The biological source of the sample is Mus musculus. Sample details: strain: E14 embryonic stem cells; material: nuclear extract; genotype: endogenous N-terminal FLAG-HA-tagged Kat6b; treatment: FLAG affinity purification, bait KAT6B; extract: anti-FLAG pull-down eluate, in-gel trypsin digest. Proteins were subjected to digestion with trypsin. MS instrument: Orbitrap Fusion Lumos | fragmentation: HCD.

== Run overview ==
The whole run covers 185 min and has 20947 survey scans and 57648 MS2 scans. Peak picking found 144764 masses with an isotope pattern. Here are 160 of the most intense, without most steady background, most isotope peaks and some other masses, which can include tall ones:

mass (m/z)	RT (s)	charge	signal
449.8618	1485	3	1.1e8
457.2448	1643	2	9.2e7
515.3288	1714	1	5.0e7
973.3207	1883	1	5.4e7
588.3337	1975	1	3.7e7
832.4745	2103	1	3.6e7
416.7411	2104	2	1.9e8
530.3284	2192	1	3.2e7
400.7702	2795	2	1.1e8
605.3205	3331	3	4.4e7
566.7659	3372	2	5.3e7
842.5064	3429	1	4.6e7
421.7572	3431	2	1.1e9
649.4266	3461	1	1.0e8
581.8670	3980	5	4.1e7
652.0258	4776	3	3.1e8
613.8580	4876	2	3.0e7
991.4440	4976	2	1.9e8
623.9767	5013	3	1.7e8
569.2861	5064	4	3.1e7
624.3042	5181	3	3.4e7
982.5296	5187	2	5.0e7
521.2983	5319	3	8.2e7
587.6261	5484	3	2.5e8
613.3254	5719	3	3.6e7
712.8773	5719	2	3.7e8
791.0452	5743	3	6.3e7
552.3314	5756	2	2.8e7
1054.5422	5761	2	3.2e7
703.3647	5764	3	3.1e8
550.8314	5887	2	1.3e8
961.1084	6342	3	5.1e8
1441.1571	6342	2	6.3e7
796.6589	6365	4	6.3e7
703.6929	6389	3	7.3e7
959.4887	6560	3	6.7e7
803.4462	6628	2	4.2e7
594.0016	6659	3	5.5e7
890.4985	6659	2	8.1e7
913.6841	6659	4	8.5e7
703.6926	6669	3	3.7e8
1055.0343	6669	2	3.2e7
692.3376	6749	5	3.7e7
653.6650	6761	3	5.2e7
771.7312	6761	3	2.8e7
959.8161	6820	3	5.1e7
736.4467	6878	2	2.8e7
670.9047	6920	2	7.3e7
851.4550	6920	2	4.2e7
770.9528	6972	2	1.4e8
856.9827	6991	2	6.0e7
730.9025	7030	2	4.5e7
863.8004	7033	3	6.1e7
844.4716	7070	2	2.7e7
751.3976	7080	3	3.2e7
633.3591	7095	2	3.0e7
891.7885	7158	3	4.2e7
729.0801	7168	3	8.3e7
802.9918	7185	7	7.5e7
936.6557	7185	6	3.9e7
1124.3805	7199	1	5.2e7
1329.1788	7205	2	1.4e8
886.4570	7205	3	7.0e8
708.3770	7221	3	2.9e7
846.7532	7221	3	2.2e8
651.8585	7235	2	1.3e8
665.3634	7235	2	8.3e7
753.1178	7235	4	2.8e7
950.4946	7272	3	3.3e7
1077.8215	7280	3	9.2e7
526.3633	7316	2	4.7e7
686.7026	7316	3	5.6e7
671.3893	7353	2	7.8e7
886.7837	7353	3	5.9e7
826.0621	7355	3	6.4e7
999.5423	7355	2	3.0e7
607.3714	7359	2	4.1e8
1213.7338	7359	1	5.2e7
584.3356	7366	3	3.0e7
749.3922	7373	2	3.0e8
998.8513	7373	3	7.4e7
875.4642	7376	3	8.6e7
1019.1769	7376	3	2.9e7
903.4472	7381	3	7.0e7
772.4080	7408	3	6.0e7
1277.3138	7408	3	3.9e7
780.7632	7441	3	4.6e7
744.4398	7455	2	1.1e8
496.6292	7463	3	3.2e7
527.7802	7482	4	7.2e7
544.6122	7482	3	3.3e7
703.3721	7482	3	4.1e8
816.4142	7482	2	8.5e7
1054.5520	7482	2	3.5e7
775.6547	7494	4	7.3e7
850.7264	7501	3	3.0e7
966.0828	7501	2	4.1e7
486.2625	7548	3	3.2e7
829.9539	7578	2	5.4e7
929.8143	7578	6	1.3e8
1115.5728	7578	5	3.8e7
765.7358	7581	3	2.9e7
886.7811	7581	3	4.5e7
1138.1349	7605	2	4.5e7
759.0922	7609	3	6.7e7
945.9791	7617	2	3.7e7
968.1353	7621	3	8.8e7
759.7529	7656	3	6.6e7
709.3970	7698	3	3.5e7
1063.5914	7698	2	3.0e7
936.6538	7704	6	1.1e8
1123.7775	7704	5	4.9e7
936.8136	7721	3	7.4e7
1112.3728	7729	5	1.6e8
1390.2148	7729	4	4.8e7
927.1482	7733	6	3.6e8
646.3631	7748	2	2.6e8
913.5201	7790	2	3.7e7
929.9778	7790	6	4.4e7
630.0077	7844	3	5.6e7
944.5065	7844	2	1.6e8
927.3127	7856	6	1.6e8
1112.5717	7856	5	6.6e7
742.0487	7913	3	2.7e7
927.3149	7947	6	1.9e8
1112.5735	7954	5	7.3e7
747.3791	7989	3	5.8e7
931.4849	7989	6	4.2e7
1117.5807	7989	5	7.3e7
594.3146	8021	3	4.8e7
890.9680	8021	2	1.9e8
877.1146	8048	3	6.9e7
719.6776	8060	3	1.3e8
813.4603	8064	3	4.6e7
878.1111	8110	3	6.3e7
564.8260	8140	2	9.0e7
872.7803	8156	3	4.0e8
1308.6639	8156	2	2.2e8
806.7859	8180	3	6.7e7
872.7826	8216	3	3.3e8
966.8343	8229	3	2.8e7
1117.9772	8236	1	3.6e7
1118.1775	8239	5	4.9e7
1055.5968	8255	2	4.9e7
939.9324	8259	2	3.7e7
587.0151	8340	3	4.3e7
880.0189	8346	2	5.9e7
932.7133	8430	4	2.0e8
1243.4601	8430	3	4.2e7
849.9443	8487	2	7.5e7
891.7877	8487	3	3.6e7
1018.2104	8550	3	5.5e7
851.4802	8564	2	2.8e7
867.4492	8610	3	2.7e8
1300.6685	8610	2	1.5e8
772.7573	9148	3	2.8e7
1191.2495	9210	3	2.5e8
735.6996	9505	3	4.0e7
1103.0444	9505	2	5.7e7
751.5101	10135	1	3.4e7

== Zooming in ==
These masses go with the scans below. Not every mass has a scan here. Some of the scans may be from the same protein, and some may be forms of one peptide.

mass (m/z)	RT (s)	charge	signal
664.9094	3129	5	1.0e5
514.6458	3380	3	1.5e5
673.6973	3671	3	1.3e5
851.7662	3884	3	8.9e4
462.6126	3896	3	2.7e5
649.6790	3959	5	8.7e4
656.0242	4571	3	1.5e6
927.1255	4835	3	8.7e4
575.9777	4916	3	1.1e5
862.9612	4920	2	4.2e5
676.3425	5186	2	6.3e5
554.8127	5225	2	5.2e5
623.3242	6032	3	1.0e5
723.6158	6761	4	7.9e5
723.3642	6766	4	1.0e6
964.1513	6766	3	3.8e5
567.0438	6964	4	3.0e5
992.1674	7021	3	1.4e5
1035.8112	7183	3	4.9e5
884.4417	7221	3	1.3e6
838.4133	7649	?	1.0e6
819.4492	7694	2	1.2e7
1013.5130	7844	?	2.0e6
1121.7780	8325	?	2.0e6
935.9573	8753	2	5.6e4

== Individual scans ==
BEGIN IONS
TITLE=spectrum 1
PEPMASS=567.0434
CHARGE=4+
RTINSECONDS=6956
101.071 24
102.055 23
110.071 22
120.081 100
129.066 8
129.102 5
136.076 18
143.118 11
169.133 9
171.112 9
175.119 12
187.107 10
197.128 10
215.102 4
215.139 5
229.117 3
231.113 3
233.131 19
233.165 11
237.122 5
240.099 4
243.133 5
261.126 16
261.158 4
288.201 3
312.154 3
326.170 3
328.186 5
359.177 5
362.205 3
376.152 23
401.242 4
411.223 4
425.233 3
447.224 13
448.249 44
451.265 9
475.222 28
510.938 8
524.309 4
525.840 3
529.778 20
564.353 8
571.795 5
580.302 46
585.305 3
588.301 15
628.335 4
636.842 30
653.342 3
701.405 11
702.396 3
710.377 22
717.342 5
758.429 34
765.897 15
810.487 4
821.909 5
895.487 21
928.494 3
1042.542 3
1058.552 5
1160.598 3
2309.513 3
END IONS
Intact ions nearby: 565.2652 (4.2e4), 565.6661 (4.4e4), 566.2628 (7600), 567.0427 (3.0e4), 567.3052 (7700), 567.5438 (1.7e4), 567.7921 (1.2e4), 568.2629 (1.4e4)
Annotated peaks: imm. F = 120.081; y9++ = 580.302; y7++ = 448.249; y6 = 758.429; y10++ = 636.842; b4 = 475.222; imm. Q = 101.071; imm. E = 102.055; b3 = 376.152; imm. H = 110.071; y11++ = 710.377; y7 = 895.487; y8++ = 529.778; a2 = 233.131; imm. Y = 136.076; b2 = 261.126; y12-NH3++ = 765.897; b5 = 588.301; a4 = 447.224; y1 = 175.119; y5 = 701.405; int(FL-CO) = 233.165; int(DV-CO) = 187.107; b2-CH4SO = 197.128; y3 = 451.265; y4 = 564.353; y9-NH3++ = 571.795; int(LDV) = 328.186; y8 = 1058.552; int(LE) = 243.133; int(LT) = 215.139; b6 = 717.342; b5-CH4SO = 524.309; y10-NH3++ = 628.335; int(DV) = 215.102; int(FL) = 261.158; b4-CH4SO = 411.223; b3-CH4SO = 312.154; int(FLT) = 362.205; y2 = 288.201; int(LD) = 229.117
Leading candidate: M[Oxidation]LDVLEQFLTYHGHLYLR at M+1
ID confidence: 0.99

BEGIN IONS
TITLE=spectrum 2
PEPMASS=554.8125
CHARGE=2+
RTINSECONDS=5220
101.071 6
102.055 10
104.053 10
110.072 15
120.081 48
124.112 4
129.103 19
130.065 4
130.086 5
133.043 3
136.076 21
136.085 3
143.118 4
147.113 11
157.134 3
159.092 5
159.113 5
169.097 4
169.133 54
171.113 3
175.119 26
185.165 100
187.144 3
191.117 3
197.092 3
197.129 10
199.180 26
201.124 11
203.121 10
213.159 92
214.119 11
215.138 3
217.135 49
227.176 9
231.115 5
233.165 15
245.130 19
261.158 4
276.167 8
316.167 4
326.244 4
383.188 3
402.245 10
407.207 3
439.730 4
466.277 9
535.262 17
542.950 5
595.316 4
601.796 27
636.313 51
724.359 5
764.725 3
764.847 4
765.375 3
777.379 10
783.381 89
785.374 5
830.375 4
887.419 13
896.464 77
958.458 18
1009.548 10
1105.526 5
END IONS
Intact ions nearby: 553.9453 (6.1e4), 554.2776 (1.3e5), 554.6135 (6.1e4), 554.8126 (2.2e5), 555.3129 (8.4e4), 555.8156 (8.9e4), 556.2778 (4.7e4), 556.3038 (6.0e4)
Annotated peaks: a2 = 185.165; b2 = 213.159; y6 = 783.381; y7 = 896.464; y5 = 636.313; imm. F = 120.081; y1 = 175.119; int(LI-CO) = 199.180; y4 = 535.262; int(IF-CO) = 233.165; y8 = 1009.548; imm. M = 104.053; int(LI) = 227.176; y2 = 276.167; imm. Q = 101.071; y7-H2O++ = 439.730; b3 = 326.244; int(IF) = 261.158; y3 = 407.207; y6-H2O = 765.375; y6-H2O++ = 383.188
Leading candidate: VLIFTQMTR
ID confidence: 0.99

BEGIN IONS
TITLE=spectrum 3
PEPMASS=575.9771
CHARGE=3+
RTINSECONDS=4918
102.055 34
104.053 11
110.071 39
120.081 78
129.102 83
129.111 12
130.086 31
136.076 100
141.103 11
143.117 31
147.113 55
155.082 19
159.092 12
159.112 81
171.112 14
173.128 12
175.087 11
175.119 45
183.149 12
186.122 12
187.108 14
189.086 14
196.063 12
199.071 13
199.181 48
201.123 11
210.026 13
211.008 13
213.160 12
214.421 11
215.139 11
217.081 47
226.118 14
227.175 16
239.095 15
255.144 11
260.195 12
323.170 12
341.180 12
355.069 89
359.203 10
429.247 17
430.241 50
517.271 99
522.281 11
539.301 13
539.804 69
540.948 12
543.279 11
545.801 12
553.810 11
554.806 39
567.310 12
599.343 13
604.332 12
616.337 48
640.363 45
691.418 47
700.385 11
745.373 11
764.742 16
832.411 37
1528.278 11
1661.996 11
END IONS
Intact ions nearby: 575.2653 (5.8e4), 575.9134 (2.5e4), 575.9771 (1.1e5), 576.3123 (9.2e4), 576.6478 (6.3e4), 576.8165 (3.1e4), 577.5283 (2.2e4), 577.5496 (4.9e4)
Annotated peaks: y5 = 517.271; y4 = 430.241; y6 = 616.337; y1 = 175.119; b7 = 640.363; y8 = 832.411; imm. E = 102.055; imm. R = 129.111; int(PGVS) = 341.180; a2 = 141.103; y7 = 745.373; y11++ = 543.279; y2-NH3 = 255.144; y3 = 359.203
Leading candidate: APASTLVPGVSEVSASPR at M+1
ID confidence: 0.90

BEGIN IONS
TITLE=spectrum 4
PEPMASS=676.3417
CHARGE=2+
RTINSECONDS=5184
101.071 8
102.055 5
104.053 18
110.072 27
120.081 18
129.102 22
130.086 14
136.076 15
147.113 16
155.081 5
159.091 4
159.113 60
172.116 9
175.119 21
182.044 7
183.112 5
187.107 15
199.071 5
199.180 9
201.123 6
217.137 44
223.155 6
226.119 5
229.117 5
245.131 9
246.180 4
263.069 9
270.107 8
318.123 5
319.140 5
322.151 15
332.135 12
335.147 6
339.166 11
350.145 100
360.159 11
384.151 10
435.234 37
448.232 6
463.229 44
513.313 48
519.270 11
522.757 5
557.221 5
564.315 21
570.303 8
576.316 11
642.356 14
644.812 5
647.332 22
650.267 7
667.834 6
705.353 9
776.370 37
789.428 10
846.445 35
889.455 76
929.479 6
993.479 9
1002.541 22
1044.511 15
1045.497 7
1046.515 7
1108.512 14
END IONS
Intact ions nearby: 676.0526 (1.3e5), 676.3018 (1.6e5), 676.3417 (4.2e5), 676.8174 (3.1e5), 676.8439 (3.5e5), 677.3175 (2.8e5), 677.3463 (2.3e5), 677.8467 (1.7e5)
Annotated peaks: b3 = 350.145; y7 = 889.455; b4 = 463.229; y6 = 776.370; a4 = 435.234; imm. H = 110.072; y8 = 1002.541; y5 = 647.332; y1 = 175.119; a3 = 322.151; b3-H2O = 332.135; y4 = 519.270; b5 = 576.316; b6 = 705.353; y9++ = 570.303; imm. Q = 101.071; y3 = 448.232; y2 = 335.147; p-NH3++ = 667.834; y2-NH3 = 318.123; imm. E = 102.055
Leading candidate: [Gln->pyro-Glu]-QTHILEQALC[Carbamidomethyl]R
ID confidence: 0.99

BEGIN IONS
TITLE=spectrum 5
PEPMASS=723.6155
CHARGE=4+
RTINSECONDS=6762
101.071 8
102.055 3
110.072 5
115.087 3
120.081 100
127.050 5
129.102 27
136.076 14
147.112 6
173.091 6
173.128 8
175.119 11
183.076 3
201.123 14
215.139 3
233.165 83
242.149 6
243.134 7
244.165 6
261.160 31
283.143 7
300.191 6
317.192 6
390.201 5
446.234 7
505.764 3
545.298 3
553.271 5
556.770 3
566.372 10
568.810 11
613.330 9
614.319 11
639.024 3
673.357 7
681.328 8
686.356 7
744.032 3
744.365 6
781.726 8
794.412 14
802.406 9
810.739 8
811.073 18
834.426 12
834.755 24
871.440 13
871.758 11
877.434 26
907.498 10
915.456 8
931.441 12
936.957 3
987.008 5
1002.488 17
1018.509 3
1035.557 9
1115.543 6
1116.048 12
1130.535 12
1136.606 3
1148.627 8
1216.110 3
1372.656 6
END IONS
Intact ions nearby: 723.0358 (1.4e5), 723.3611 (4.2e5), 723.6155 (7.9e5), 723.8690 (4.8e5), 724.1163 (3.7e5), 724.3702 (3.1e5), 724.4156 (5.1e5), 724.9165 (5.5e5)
Annotated peaks: imm. F = 120.081; a2 = 233.165; b2 = 261.160; y23+++ = 877.434; y22+++ iso1 = 834.755; y21+++ iso1 = 811.073; y9 = 1002.488; int(SL) = 201.123; y10 = 1130.535; y19++ iso1 = 1116.048; y8 = 931.441; y22+++ = 834.426; y1 = 175.119; y7 = 802.406; imm. Q = 101.071; y20+++ = 781.726; y21+++ = 810.739; int(SL-CO) = 173.128; int(LE) = 243.134; y4 = 446.234; y6 = 673.357; y12++ = 686.356; y3 = 317.192; b12-H2O = 1372.656; y19++ = 1115.543; y19+++ iso1 = 744.365; b3 = 390.201; int(LE-CO) = 215.139; y5 = 545.298; y19+++ = 744.032; y16++ = 936.957; y10-H2O++ = 556.770; imm. E = 102.055; b9 = 1018.509
Leading candidate: FLEASLEEVSREELKQAEEQVEAAR at M+1
ID confidence: 0.99

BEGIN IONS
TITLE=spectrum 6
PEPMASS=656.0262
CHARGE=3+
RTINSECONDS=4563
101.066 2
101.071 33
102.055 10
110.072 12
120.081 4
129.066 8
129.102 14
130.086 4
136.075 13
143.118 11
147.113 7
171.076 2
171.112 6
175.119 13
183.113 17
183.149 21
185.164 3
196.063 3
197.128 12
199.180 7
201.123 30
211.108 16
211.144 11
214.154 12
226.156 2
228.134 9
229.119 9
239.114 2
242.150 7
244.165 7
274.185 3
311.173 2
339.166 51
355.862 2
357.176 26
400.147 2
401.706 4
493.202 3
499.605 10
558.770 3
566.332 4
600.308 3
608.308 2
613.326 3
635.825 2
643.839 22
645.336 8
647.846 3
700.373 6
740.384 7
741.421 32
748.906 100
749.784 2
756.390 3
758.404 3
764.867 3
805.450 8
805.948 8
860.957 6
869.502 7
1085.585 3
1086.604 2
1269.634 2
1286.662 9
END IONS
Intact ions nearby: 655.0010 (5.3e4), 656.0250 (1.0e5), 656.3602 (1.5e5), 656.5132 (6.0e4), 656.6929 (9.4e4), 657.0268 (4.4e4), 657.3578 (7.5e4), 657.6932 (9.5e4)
Annotated peaks: y13++ = 748.906; b3-H2O = 339.166; imm. Q = 101.071; y6 = 741.421; a2 = 201.123; b3 = 357.176; y11++ = 643.839; int(IP-CO) = 183.149; b2-H2O = 211.108; y1 = 175.119; int(QI-CO) = 214.154; int(IP) = 211.144; a1 = 102.055; y11 = 1286.662; int(VQ) = 228.134; b2 = 229.119; y14++ iso1 = 805.948; y14++ = 805.450; y13-NH3++ = 740.384; int(QI) = 242.150; y12++ = 700.373; y15-NH3++ = 860.957; b11++ = 613.326; y9 = 1085.585; y2 = 274.185; y11-NH3 = 1269.634; int(KP) = 226.156
Leading candidate: EVQIPISNSEKPQELVR
ID confidence: 0.99

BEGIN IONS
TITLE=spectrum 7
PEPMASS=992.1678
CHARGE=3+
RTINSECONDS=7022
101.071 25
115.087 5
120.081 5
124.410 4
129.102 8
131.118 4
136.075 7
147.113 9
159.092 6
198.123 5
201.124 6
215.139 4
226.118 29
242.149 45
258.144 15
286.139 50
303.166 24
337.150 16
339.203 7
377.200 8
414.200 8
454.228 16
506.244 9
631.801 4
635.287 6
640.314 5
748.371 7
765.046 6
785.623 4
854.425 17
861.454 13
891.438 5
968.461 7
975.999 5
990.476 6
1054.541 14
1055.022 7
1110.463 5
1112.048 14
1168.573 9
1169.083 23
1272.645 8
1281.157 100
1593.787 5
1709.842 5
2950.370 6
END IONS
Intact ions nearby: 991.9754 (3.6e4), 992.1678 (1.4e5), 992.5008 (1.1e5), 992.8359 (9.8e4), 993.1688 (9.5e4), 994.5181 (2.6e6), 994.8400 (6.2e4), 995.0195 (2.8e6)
Annotated peaks: y22++ = 1281.157; b3 = 286.139; int(IQ) = 242.149; int(QP) = 226.118; imm. Q = 101.071; int(DIQP) = 454.228; a3 = 258.144; y19++ = 1112.048; y18++ = 1054.541; y7 = 861.454; y4 = 506.244; y1 = 147.113; b4 = 414.200; y1-H2O = 129.102; y3 = 377.200; y22-NH3++ = 1272.645; y6 = 748.371; int(IQP) = 339.203; imm. Y = 136.075; y5 = 635.287; int(QP-CO) = 198.123
Leading candidate: GDIQPQLDSALQDVNDKYLLLEETEK
ID confidence: 0.90

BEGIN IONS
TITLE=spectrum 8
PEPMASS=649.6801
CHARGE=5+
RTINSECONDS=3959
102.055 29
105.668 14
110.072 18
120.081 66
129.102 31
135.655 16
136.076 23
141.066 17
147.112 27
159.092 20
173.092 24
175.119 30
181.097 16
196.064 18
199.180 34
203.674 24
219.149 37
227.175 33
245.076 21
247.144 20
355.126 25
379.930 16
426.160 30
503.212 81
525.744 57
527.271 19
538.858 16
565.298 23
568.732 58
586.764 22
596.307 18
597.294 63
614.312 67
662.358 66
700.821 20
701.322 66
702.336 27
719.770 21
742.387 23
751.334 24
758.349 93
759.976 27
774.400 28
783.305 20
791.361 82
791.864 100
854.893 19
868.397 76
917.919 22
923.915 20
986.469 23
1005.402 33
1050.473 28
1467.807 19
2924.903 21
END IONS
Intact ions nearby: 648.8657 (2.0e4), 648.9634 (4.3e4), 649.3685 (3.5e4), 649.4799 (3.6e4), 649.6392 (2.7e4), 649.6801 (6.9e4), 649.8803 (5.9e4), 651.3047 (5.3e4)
Annotated peaks: b13++ iso1 = 791.864; y8 = 758.349; b13++ = 791.361; y10++ = 503.212; b15++ = 868.397; y6 = 614.312; imm. F = 120.081; y7 = 701.322; y11++ = 568.732; int(VF-CO) = 219.149; y10 = 1005.402; y1 = 175.119; a1 = 102.055; b6 = 774.400; int(DE) = 245.076; y16++ = 783.305; int(VF) = 247.144; b17-NH3++ = 923.915; y5 = 527.271; imm. H = 110.072
Leading candidate: EEVFRLPHEEEEGPGAGDEMSC[Carbamidomethyl]GSSGASHR at M+1
ID confidence: 0.90

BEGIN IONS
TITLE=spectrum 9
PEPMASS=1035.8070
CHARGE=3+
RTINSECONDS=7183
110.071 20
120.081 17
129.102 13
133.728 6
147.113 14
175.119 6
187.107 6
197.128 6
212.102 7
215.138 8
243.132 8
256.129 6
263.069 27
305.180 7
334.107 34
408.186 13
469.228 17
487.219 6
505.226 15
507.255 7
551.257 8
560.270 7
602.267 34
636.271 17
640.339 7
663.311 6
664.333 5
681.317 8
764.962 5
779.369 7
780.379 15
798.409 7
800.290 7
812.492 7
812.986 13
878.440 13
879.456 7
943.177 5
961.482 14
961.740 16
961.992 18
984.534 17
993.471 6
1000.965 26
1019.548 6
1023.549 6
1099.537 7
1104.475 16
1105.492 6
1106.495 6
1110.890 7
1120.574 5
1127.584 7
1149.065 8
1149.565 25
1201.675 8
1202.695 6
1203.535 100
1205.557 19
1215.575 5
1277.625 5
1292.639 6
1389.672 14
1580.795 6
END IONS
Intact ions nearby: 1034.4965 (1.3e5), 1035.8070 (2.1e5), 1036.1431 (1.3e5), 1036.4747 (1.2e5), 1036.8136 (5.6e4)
Annotated peaks: y11 = 1203.535; y11++ = 602.267; y20++ = 1000.965; b5 = 636.271; int(PLEE) = 469.228; imm. F = 120.081; b9 = 1104.475; b4 = 505.226; y1 = 147.113; y1-H2O = 129.102; b2 = 243.132; a2 = 215.138; y15-H2O++ = 779.369; y3 = 305.180; b4-H2O = 487.219; y10 = 1106.495
Leading candidate: ELFDMPLEEPPGSSVSSVPEDEEEAVASK at M+1
ID confidence: 0.90

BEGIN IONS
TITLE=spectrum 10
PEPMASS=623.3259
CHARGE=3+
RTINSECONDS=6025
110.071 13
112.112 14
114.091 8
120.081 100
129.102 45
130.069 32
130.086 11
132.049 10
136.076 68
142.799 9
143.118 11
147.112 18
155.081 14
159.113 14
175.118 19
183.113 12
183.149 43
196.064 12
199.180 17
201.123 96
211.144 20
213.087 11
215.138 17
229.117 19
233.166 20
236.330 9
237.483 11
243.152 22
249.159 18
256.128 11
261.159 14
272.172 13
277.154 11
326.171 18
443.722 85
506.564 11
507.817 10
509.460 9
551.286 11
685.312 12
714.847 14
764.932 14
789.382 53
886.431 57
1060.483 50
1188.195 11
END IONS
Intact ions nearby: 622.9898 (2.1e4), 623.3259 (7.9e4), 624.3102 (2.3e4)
Annotated peaks: a2 = 201.123; y9++ = 443.722; y9 = 886.431; y8 = 789.382; y11 = 1060.483; b2 = 229.117; y1 = 175.118; b3 = 326.171; y15++ = 714.847; int(PGT) = 256.128
Leading candidate: DLPIPGTISSPGGGNLESR at M+1
ID confidence: 0.90

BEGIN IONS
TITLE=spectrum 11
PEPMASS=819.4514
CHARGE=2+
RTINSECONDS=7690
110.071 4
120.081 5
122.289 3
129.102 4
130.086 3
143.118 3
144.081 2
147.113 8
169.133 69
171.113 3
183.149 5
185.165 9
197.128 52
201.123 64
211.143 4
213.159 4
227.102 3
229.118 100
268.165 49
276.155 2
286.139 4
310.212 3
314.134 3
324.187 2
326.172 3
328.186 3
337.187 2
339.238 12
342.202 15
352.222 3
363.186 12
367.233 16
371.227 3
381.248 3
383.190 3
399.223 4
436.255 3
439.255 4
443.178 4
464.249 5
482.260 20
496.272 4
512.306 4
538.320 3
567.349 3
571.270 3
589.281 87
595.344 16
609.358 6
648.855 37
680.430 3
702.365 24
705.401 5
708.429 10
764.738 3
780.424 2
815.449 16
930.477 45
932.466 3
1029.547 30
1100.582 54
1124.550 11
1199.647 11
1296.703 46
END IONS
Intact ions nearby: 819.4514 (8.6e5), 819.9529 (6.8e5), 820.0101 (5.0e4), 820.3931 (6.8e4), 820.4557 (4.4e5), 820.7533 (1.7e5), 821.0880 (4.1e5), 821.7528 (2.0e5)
Annotated peaks: b2 = 229.118; y5 = 589.281; int(PV-CO) = 169.133; a2 = 201.123; y10 = 1100.582; int(PV) = 197.128; int(PVA) = 268.165; y12 = 1296.703; y8 = 930.477; y12++ = 648.855; y9 = 1029.547; y6 = 702.365; int(PVAVD) = 482.260; int(PVAV) = 367.233; int(PVAVDI) = 595.344; y7 = 815.449; b3 = 342.202; y3 = 363.186; y11 = 1199.647; b7 = 708.429; y1 = 147.113; b6 = 609.358; y13++ = 705.401; int(LP-CO) = 183.149; b4 = 439.255; int(PESE) = 443.178; int(LP) = 211.143; int(AVD) = 286.139; y7-H2O++ = 399.223; y1-H2O = 129.102; int(LPVA) = 381.248; y5-H2O = 571.270; int(VA) = 171.113; y1-NH3 = 130.086; int(PE) = 227.102; b5 = 538.320; int(VDI) = 328.186; int(VA-CO) = 143.118; int(LPV) = 310.212; a7 = 680.430; int(PES) = 314.134; b3-H2O = 324.187; y2 = 276.155
Leading candidate: DLLPVAVDILPESEK
ID confidence: 0.99

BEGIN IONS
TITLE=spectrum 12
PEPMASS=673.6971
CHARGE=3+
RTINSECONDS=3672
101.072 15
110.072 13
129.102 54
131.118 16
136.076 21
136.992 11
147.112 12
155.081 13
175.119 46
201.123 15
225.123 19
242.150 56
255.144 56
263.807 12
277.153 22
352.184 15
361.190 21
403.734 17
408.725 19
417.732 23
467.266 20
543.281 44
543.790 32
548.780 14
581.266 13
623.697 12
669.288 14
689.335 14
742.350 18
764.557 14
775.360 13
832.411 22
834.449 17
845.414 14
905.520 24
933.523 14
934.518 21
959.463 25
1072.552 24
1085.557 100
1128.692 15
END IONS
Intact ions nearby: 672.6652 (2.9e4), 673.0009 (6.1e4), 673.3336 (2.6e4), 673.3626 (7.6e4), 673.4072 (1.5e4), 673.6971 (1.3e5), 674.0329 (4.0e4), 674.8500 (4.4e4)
Annotated peaks: y11 = 1085.557; y2-NH3 = 255.144; y1 = 175.119; y11++ = 543.281; b8++ = 417.732; y8 = 832.411; b7++ = 361.190; b9++ = 467.266; b8-H2O++ = 408.725; b8 = 834.449; b7-H2O++ = 352.184; b9 = 933.523; imm. H = 110.072; int(PG) = 155.081
Leading candidate: HRAPASTLVPGVSEVSASPR at M+1
ID confidence: 0.90

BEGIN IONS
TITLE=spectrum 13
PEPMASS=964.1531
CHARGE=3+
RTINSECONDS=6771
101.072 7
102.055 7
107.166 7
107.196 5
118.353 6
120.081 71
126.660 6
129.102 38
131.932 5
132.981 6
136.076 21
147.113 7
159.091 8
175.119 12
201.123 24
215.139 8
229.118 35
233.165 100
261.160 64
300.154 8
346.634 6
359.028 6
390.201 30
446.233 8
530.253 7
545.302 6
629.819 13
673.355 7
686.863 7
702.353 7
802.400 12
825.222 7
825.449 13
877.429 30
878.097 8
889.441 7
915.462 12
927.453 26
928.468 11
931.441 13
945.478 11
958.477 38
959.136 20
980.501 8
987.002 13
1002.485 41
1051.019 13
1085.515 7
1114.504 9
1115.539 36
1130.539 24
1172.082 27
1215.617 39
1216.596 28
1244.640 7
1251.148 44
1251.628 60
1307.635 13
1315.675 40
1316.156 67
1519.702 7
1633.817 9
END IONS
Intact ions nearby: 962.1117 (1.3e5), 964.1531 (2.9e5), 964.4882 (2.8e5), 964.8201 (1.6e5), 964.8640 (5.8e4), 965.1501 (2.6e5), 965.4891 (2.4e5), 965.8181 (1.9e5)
Annotated peaks: a2 = 233.165; imm. F = 120.081; b2 = 261.160; y22++ = 1251.148; y9 = 1002.485; y23++ = 1315.675; y21++ = 1215.617; p-NH3+++ = 958.477; y19++ = 1115.539; int(EV) = 229.118; y23+++ = 877.429; b3 = 390.201; y20++ = 1172.082; y10 = 1130.539; int(SL) = 201.123; y18++ = 1051.019; y11++ = 629.819; y8 = 931.441; y1 = 175.119; y7 = 802.400; y16-NH3++ = 928.468; y4 = 446.233; int(VEA) = 300.154; b17++ = 980.501; b13 = 1519.702; imm. Q = 101.072; y6 = 673.355; imm. E = 102.055; b11-NH3 = 1244.640; b5-H2O = 530.253; y5 = 545.302
Leading candidate: FLEASLEEVSREELKQAEEQVEAAR
ID confidence: 0.99

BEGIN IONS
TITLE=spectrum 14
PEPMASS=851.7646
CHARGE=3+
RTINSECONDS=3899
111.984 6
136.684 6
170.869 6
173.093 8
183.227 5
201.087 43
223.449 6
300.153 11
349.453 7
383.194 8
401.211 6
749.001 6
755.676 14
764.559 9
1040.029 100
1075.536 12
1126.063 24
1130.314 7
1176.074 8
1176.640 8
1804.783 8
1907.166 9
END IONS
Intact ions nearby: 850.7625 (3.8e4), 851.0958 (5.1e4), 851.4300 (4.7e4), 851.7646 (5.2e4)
Annotated peaks: y21++ = 1040.029; b2 = 201.087; y23++ = 1126.063; y22++ = 1075.536; b3 = 300.153; b4-H2O = 383.194; a2 = 173.093
Leading candidate: AEVTAPSTSSSATSSPEGPLPARPPR at M+3
ID confidence: 0.60

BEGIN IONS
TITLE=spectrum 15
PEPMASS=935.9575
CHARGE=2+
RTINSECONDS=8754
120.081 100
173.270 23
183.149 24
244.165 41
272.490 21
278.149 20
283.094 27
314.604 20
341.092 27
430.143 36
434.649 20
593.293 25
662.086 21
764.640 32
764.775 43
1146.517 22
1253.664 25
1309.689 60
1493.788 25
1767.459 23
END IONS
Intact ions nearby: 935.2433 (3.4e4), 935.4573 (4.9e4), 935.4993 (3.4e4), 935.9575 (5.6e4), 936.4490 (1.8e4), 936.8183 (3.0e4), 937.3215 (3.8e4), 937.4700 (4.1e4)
Annotated peaks: imm. F = 120.081; y12 = 1309.689; b4-H2O = 430.143; y5 = 593.293; y14 = 1493.788; b11-H2O = 1146.517; y2 = 278.149
Leading candidate: EC[Carbamidomethyl]SALGGLFQTIISDMK at M+1
ID confidence: 0.85

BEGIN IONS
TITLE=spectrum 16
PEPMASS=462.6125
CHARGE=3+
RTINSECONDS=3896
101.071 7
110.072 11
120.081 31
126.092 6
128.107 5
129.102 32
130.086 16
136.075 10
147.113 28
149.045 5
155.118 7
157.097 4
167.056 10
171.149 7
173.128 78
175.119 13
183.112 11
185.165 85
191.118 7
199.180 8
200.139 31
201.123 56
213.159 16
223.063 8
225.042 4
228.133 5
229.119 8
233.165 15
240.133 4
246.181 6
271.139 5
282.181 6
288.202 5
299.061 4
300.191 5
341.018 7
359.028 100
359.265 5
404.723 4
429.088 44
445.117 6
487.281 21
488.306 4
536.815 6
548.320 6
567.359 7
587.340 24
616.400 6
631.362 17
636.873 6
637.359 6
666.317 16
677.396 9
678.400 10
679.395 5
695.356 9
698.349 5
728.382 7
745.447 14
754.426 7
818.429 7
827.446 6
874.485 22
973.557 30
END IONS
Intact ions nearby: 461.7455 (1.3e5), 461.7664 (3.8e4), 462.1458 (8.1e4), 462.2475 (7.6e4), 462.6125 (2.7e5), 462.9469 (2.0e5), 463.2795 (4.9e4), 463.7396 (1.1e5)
Annotated peaks: a2 = 185.165; y1-H2O = 129.102; y8 = 973.557; y1 = 147.113; y10++ = 587.340; y7 = 874.485; y8++ = 487.281; b2 = 213.159; y1-NH3 = 130.086; y6 = 745.447; y9++ = 536.815; y5 = 616.400; y2 = 246.181; y11++ = 636.873; y5-NH3++ = 300.191; y3 = 359.265; y4 = 488.306
Leading candidate: LVTVVEEKELVK
ID confidence: 0.99

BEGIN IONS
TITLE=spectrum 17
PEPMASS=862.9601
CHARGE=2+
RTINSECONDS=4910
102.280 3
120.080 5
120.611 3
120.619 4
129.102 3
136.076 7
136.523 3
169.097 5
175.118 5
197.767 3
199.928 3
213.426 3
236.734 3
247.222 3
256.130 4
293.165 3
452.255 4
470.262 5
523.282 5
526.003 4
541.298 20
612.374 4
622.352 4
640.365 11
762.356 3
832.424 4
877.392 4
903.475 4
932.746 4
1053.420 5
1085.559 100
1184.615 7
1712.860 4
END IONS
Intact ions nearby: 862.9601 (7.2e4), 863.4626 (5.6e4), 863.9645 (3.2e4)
Annotated peaks: y11 = 1085.559; b6 = 541.298; b7 = 640.365; y12 = 1184.615; int(PASTL) = 470.262; b2 = 169.097; b6-H2O = 523.282; y1 = 175.118; b7-H2O = 622.352; y8 = 832.424; a7 = 612.374; int(PAS) = 256.130
Leading candidate: APASTLVPGVSEVSASPR
ID confidence: 0.90

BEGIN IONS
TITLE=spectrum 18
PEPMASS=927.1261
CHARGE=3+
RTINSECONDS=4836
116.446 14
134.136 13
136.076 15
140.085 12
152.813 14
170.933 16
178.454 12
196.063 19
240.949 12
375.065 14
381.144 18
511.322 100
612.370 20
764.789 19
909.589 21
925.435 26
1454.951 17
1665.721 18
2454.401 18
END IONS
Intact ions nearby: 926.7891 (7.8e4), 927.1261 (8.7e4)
Annotated peaks: y5 = 511.322; y9 = 909.589; y6 = 612.370
Leading candidate: HNELGTTTGGSPENGEGTELAITPPAVK at M+2
ID confidence: 0.55

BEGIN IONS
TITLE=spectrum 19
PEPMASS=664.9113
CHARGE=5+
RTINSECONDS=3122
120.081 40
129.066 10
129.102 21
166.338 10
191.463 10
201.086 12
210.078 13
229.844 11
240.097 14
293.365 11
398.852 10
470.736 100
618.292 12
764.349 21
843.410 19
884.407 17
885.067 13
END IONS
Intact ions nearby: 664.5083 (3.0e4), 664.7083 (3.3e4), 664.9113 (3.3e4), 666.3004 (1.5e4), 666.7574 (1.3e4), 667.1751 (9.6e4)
Annotated peaks: y8++ = 470.736; imm. F = 120.081; y7 = 843.410; y5 = 618.292; b2 = 201.086; int(GA) = 129.066
Leading candidate: AETQGANHTPVTSSHHTC[Carbamidomethyl]NTFVPPQC[Carbamidomethyl]SPVR at M+3
ID confidence: 0.55

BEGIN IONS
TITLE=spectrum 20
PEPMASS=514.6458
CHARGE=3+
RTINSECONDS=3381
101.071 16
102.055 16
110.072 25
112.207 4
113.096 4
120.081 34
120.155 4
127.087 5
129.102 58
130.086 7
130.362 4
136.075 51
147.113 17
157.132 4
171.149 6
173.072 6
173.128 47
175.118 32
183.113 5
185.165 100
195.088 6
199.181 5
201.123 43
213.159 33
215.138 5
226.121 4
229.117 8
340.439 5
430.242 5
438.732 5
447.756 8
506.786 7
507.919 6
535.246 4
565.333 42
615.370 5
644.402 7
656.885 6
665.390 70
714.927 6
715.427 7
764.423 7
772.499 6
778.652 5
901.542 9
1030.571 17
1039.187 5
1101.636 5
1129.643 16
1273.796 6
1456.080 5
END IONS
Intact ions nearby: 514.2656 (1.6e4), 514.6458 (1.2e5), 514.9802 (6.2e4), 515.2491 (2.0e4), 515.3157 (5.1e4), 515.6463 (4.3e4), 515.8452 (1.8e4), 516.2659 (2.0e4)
Compared with scan 16, the neutral mass is about 156.10 Da heavier. Shared peaks include scan 16's b2. Moved by the same mass: scan 16's y4 to 644.402 (y5 here), y5 to 772.499 (y6 here), y6 to 901.542 (y7 here), y7 to 1030.571 (y8 here), y8 to 1129.643 (y9 here).
Annotated peaks: a2 = 185.165; y11++ = 665.390; int(VT-CO) = 173.128; int(VT) = 201.123; y9++ = 565.333; b2 = 213.159; y1 = 175.118; y8 = 1030.571; y9 = 1129.643; imm. E = 102.055; y7 = 901.542; int(VE) = 229.117; y8-H2O++ = 506.786; y12++ iso1 = 715.427; y5 = 644.402; y11-NH3++ = 656.885; y6 = 772.499; y12++ = 714.927; int(VT-H2O) = 183.113
Leading candidate: LVTVVEEKELVKR
ID confidence: 0.99

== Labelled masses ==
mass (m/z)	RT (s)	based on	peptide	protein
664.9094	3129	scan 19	AETQGANHTPVTSSHHTC[Carbamidomethyl]NTFVPPQC[Carbamidomethyl]SPVR at M+3 (uncertain)	Srcap, if the peptide is right
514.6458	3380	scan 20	LVTVVEEKELVKR	Srcap
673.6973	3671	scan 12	HRAPASTLVPGVSEVSASPR at M+1	Srcap
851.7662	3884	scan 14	AEVTAPSTSSSATSSPEGPLPARPPR at M+3 (uncertain)	Srcap, if the peptide is right
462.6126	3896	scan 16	LVTVVEEKELVK	Srcap
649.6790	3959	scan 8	EEVFRLPHEEEEGPGAGDEMSC[Carbamidomethyl]GSSGASHR at M+1	Srcap
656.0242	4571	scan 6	EVQIPISNSEKPQELVR	Srcap
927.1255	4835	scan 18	HNELGTTTGGSPENGEGTELAITPPAVK at M+2 (uncertain)	Srcap, if the peptide is right
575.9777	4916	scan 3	APASTLVPGVSEVSASPR at M+1	Srcap
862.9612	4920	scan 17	APASTLVPGVSEVSASPR	Srcap
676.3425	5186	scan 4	[Gln->pyro-Glu]-QTHILEQALC[Carbamidomethyl]R	Srcap
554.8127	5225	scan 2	VLIFTQMTR	Srcap
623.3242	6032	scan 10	DLPIPGTISSPGGGNLESR at M+1	Srcap
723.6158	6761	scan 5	FLEASLEEVSREELKQAEEQVEAAR at M+1	Srcap
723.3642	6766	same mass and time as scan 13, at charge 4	FLEASLEEVSREELKQAEEQVEAAR	Srcap
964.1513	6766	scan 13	FLEASLEEVSREELKQAEEQVEAAR	Srcap
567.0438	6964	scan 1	M[Oxidation]LDVLEQFLTYHGHLYLR at M+1	Srcap
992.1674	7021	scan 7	GDIQPQLDSALQDVNDKYLLLEETEK	Mtss1
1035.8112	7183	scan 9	ELFDMPLEEPPGSSVSSVPEDEEEAVASK at M+1	Srcap
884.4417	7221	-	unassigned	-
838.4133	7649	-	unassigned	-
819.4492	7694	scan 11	DLLPVAVDILPESEK	Srcap
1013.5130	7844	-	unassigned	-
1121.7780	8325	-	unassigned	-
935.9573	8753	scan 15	EC[Carbamidomethyl]SALGGLFQTIISDMK at M+1	Mtss1

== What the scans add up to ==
- Scans 1, 2, 3, 4, 5, 6, 8, 9, 10, 11, 12, 13, 16, 17 and 20: 13 peptides of Snf2-related CREBBP activator protein (Srcap, A0A087WQ44). These scans cover residues 2062-2088, 2208-2247, 2321-2345, 2353-2382, 2631-2645, 2725-2741, 2800-2812, 2815-2834 and 2993-3011 of its 3271 residues. Scans 14, 18 and 19 may belong here too.
- Scans 7 and 15: 2 peptides of Protein MTSS 1 (Mtss1, Q8R1S4). These scans cover residues 8-24 and 160-185 of its 759 residues.